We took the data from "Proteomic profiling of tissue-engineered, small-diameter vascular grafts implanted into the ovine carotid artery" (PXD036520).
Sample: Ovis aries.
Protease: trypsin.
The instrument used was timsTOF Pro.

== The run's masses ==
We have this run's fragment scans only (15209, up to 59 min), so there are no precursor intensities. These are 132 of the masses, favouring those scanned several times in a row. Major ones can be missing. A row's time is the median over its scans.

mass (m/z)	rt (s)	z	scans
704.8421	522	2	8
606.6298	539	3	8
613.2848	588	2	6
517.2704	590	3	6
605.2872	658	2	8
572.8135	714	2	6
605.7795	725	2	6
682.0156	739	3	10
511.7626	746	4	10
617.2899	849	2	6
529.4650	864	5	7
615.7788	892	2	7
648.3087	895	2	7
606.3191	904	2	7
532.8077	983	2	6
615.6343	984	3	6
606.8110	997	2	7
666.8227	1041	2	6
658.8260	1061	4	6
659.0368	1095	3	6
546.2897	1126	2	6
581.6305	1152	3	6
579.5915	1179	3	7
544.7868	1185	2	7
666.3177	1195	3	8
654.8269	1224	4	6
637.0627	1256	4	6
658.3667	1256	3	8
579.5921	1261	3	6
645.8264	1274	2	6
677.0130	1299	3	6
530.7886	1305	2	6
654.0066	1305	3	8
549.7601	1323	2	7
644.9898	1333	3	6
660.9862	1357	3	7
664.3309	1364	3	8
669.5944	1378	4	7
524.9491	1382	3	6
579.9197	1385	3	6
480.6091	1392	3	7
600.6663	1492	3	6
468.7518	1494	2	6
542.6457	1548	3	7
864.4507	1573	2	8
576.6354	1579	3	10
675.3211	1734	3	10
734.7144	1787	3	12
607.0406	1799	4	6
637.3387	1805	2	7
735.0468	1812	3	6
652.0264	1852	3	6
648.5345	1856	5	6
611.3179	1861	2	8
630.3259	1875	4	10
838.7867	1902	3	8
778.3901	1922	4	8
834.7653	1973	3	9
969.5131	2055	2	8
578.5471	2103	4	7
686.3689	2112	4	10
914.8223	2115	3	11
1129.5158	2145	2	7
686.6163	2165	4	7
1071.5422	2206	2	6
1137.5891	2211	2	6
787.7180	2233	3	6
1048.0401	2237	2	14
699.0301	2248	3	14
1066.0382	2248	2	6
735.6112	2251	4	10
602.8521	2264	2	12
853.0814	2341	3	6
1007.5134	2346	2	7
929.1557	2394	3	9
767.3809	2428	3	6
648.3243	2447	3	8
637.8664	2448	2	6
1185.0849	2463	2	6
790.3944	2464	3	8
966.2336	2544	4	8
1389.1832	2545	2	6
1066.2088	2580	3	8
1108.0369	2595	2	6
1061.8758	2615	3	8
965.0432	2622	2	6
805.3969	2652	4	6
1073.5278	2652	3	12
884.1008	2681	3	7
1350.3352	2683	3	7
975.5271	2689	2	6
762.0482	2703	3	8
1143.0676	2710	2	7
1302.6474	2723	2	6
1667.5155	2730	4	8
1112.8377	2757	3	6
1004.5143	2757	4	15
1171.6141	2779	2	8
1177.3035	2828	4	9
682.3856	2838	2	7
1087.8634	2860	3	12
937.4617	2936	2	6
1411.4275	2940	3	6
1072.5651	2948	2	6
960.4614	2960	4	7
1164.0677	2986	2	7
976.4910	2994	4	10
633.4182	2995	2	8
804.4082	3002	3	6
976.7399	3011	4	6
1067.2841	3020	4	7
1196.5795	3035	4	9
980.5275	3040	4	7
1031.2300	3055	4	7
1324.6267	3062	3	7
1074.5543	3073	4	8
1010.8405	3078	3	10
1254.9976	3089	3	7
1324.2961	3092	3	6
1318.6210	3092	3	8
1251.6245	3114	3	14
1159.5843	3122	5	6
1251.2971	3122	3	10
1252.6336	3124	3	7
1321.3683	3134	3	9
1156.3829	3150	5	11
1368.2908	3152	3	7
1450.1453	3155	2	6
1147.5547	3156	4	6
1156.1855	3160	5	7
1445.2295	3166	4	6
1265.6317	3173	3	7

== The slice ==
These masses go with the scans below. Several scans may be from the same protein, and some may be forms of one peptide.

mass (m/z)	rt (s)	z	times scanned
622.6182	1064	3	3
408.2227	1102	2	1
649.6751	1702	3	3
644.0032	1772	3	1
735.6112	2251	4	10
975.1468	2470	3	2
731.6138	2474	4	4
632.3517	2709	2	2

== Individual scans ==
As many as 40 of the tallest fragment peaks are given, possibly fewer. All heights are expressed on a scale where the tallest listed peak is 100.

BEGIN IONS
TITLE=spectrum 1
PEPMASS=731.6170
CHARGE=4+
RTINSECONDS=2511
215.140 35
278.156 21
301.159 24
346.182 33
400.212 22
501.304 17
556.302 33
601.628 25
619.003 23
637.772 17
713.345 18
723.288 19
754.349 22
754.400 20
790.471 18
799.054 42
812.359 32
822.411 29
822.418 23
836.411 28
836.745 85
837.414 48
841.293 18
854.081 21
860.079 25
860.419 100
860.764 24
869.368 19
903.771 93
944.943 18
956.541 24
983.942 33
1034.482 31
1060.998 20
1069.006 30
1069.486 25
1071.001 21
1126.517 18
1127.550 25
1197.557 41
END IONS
Top candidate: TLMALGSLAVTKN(+0.98)DGHYRGDPNWFMK
Certainty: very low
Other possibilities: none
From: Transgelin (JEQ12_005955, A0A6P3EA80), if the peptide is right
Peak identities: 903.771 is y24+++ | 1197.557 is y21++ | 215.140 is b2+ | 346.182 is b3+ | 983.942 is y16++ | 1069.006 is y18++ | 822.411 is y6+ | 836.411 is y22+++ | 860.079 is y23+++ | 754.349 is y12++ | 278.156 is y2+ | 869.368 is y14++

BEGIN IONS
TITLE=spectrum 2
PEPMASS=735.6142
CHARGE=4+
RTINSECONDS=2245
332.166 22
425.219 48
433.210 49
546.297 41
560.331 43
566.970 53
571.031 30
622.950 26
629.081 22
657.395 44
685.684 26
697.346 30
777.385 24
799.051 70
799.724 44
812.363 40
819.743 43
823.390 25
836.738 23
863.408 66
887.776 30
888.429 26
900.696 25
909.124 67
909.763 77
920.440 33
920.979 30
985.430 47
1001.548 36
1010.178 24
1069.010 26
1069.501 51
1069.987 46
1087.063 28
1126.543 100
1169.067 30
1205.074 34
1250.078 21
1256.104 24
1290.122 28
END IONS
Top candidate: TLM(+15.99)ALGSLAVTKNDGHYRGDPN(+0.98)WFMK
Certainty: low
Other possibilities: none
From: Transgelin (JEQ12_005955, A0A6P3EA80), if the peptide is right
Peak identities: 909.124 is y24+++ | 433.210 is b4+ | 425.219 is y3+ | 546.297 is b5+ | 812.363 is y13++ | 1169.067 is y20++ | 1069.010 is y18++ | 823.390 is y6+

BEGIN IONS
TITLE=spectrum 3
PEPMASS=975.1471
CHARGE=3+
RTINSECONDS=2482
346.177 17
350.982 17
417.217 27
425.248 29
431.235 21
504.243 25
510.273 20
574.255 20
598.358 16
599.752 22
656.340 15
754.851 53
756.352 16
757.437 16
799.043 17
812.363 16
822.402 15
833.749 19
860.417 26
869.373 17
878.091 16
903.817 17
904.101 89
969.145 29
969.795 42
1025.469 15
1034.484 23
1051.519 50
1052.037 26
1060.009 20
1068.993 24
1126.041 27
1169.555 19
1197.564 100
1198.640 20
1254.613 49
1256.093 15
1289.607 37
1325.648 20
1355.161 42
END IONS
Top candidate: TLMALGSLAVTKN(+0.98)DGHYRGDPNWFMK
Certainty: very low
Other possibilities: none
From: Transgelin (JEQ12_005955, A0A6P3EA80), if the peptide is right
Peak identities: 1197.564 is y21++ | 1051.519 is b20++ | 1355.161 is y24++ | 1289.607 is y23++ | 969.145 is parent-H2O+++ | 417.217 is b4+ | 1068.993 is y18++ | 1060.009 is y18-H2O++ | 346.177 is b3+ | 869.373 is y14++ | 656.340 is b7-H2O+ | 822.402 is y6+

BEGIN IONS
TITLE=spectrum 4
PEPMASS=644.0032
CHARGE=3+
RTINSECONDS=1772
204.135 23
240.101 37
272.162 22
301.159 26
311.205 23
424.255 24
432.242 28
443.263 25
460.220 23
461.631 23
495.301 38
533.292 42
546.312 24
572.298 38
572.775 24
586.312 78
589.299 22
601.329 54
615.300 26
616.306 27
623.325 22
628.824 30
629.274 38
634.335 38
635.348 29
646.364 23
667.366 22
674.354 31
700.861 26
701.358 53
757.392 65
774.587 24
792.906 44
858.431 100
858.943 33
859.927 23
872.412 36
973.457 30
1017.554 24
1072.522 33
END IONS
Top candidate: TLMALGSLAVTKN(-17.03)DGHYR
Certainty: very low
Other possibilities: none
From: Transgelin (JEQ12_005955, A0A6P3EA80), if the peptide is right
Peak identities: 858.431 is y16++ | 757.392 is y14++ | 792.906 is y15++ | 629.274 is y5-H2O+ | 872.412 is y7+ | 1072.522 is y9+ | 674.354 is b7+ | 628.824 is y11++ | 973.457 is y8+ | 700.861 is y13++ | 646.364 is a7+ | 272.162 is int SLA

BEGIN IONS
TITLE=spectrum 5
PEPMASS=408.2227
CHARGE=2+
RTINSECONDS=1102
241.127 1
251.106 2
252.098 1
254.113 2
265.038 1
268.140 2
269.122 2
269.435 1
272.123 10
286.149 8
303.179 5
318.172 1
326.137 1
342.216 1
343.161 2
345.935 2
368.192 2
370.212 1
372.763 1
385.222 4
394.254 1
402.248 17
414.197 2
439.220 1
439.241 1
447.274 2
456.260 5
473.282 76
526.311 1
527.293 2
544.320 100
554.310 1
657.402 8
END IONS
Top candidate: (+43.01)-DLAAVQR
Certainty: high
Other possibilities: none
From: Transgelin (JEQ12_005955, A0A6P3EA80)
Peak identities: 544.320 is y5+ | 473.282 is y4+ | 402.248 is y3+ | 272.123 is b2+ | 286.149 is y2-NH3+ | 657.402 is y6+ | 456.260 is y4-NH3+ | 303.179 is y2+ | 385.222 is y3-NH3+ | 343.161 is b3+ | 254.113 is b2-H2O+ | 527.293 is y5-NH3+ | 414.197 is b4+

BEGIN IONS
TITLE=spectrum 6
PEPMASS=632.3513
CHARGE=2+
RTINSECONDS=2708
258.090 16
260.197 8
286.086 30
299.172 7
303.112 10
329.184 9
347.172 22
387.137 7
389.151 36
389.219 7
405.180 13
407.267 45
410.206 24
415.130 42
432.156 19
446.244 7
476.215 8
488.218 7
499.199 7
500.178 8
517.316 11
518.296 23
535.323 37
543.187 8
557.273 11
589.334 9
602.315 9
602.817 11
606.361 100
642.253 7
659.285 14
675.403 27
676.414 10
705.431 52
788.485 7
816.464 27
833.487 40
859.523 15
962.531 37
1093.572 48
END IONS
Top candidate: (+43.01)-TLM(+15.99)ALGSLAVTK
Certainty: low
Other possibilities: none
From: Transgelin (JEQ12_005955, A0A6P3EA80), if the peptide is right
Peak identities: 675.403 is y7+ | 859.523 is y9+ | 405.180 is b3+ | 476.215 is b4+ | 788.485 is y8+

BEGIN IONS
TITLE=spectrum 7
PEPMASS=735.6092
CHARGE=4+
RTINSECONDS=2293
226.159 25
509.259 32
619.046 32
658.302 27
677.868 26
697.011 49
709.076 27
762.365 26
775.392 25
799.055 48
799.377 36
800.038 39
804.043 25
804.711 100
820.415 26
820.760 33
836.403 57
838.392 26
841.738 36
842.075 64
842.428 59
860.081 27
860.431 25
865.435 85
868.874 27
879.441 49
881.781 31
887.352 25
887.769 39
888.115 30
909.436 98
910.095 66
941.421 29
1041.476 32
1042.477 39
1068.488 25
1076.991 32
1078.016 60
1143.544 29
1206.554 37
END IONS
Top candidate: TLMALGSLAVTKN(+0.98)DGHYRGDPNWFM(+15.99)K
Certainty: moderate
Other possibilities: TLMALGSLAVTKN(+0.98)DGHYRGDP(+15.99)NWFMK [very low]
Same sequence; the site is what is uncertain.
From: Transgelin (JEQ12_005955, A0A6P3EA80), if the peptide is right
Peak identities (top candidate): 865.435 is y23+++ | 842.075 is y22+++ isotope | 841.738 is y22+++ | 1041.476 is y17++ | 1076.991 is y18++ | 941.421 is y15++ | 868.874 is y14-NH3++ | 838.392 is y6+ | 1068.488 is y18-NH3++ | 804.043 is y21+++

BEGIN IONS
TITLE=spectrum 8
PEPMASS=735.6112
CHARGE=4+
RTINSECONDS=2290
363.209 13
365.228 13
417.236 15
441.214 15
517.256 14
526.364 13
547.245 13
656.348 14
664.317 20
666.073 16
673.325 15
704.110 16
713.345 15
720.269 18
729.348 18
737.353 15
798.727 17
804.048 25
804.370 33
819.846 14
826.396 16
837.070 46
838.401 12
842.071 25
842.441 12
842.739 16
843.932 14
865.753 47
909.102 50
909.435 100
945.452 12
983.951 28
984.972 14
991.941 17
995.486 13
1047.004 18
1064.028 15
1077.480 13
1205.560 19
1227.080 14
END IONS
Top candidate: TLMALGSLAVTKN(+0.98)DGHYRGDPNWFM(+15.99)K
Certainty: very low
Other possibilities: none
From: Transgelin (JEQ12_005955, A0A6P3EA80), if the peptide is right
Peak identities: 909.435 is y24+++ isotope | 909.102 is y24+++ | 804.048 is y21+++ | 1205.560 is y21++ | 991.941 is y16++ | 441.214 is y3+ | 656.348 is b7-H2O+ | 819.846 is y13++ | 838.401 is y6+

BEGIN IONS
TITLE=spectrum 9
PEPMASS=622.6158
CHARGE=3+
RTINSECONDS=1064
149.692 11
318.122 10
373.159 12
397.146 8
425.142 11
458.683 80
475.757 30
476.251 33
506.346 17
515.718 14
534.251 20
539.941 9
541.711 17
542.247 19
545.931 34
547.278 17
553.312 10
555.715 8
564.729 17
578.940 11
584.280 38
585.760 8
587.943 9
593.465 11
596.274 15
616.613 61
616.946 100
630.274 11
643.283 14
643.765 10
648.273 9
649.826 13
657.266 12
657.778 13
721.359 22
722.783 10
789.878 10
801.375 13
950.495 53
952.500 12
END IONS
Top candidate: N(+0.98)DGHYRGDPNWFMKK
Certainty: low
Other possibilities: none
From: Transgelin (JEQ12_005955, A0A6P3EA80), if the peptide is right
Peak identities: 616.946 is parent-NH3+++ | 458.683 is b8++ | 616.613 is parent-H2O+++ | 950.495 is y7+ | 584.280 is y14+++ | 545.931 is y13+++ | 475.757 is y7++ | 721.359 is y11++ | 657.266 is b11++ | 425.142 is b4+ | 553.312 is y4+ | 789.878 is y12++ | 648.273 is b11-H2O++ | 555.715 is b10-NH3++ | 397.146 is a4+

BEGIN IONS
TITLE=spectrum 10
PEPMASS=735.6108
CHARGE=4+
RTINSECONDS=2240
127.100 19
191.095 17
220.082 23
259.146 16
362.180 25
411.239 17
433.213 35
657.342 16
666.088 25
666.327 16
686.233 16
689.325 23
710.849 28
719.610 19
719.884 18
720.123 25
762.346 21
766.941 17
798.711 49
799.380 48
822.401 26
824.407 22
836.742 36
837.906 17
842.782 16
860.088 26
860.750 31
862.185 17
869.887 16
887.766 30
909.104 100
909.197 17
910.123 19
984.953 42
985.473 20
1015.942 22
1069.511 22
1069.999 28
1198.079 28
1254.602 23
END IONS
Top candidate: none found

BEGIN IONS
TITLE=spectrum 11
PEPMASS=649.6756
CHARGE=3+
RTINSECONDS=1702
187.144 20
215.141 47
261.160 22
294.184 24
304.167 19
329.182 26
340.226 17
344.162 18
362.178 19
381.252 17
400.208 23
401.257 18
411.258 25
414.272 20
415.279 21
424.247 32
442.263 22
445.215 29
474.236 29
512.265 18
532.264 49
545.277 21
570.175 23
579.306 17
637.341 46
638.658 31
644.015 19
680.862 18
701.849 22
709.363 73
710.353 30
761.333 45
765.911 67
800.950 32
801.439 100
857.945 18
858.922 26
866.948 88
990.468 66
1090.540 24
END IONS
Top candidate: TLMALGSLAVTKNDGHYR
Certainty: very high
Other possibilities: none
From: Transgelin (JEQ12_005955, A0A6P3EA80)
Peak identities: 801.439 is y15++ | 866.948 is y16++ | 709.363 is y13++ | 765.911 is y14++ | 990.468 is y8+ | 532.264 is y4+ | 215.141 is b2+ | 637.341 is y11++ | 761.333 is y6+ | 445.215 is y7++ | 329.182 is int ALGS | 545.277 is y9++ | 187.144 is a2+ | 857.945 is y16-H2O++ | 680.862 is y12++

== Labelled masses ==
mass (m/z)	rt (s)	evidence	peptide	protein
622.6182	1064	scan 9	N(+0.98)DGHYRGDPNWFMKK (only a guess)	Transgelin (A0A6P3EA80), if the peptide is right
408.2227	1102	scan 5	(+43.01)-DLAAVQR	Transgelin (A0A6P3EA80)
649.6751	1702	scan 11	TLMALGSLAVTKNDGHYR	Transgelin (A0A6P3EA80)
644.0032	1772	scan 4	TLMALGSLAVTKN(-17.03)DGHYR (only a guess)	Transgelin (A0A6P3EA80), if the peptide is right
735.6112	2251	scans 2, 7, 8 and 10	TLMALGSLAVTKN(+0.98)DGHYRGDPNWFM(+15.99)K (uncertain)	Transgelin (A0A6P3EA80), if the peptide is right
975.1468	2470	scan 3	TLMALGSLAVTKN(+0.98)DGHYRGDPNWFMK (only a guess)	Transgelin (A0A6P3EA80), if the peptide is right
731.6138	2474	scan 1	TLMALGSLAVTKN(+0.98)DGHYRGDPNWFMK (only a guess)	Transgelin (A0A6P3EA80), if the peptide is right
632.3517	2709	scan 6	(+43.01)-TLM(+15.99)ALGSLAVTK (only a guess)	Transgelin (A0A6P3EA80), if the peptide is right

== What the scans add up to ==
- Scans 5 and 11: 2 peptides of Transgelin (JEQ12_005955, A0A6P3EA80). These scans cover residues 122-146 of its 201 residues. Scans 1, 2, 3, 4, 6, 7, 8 and 9 may belong here too.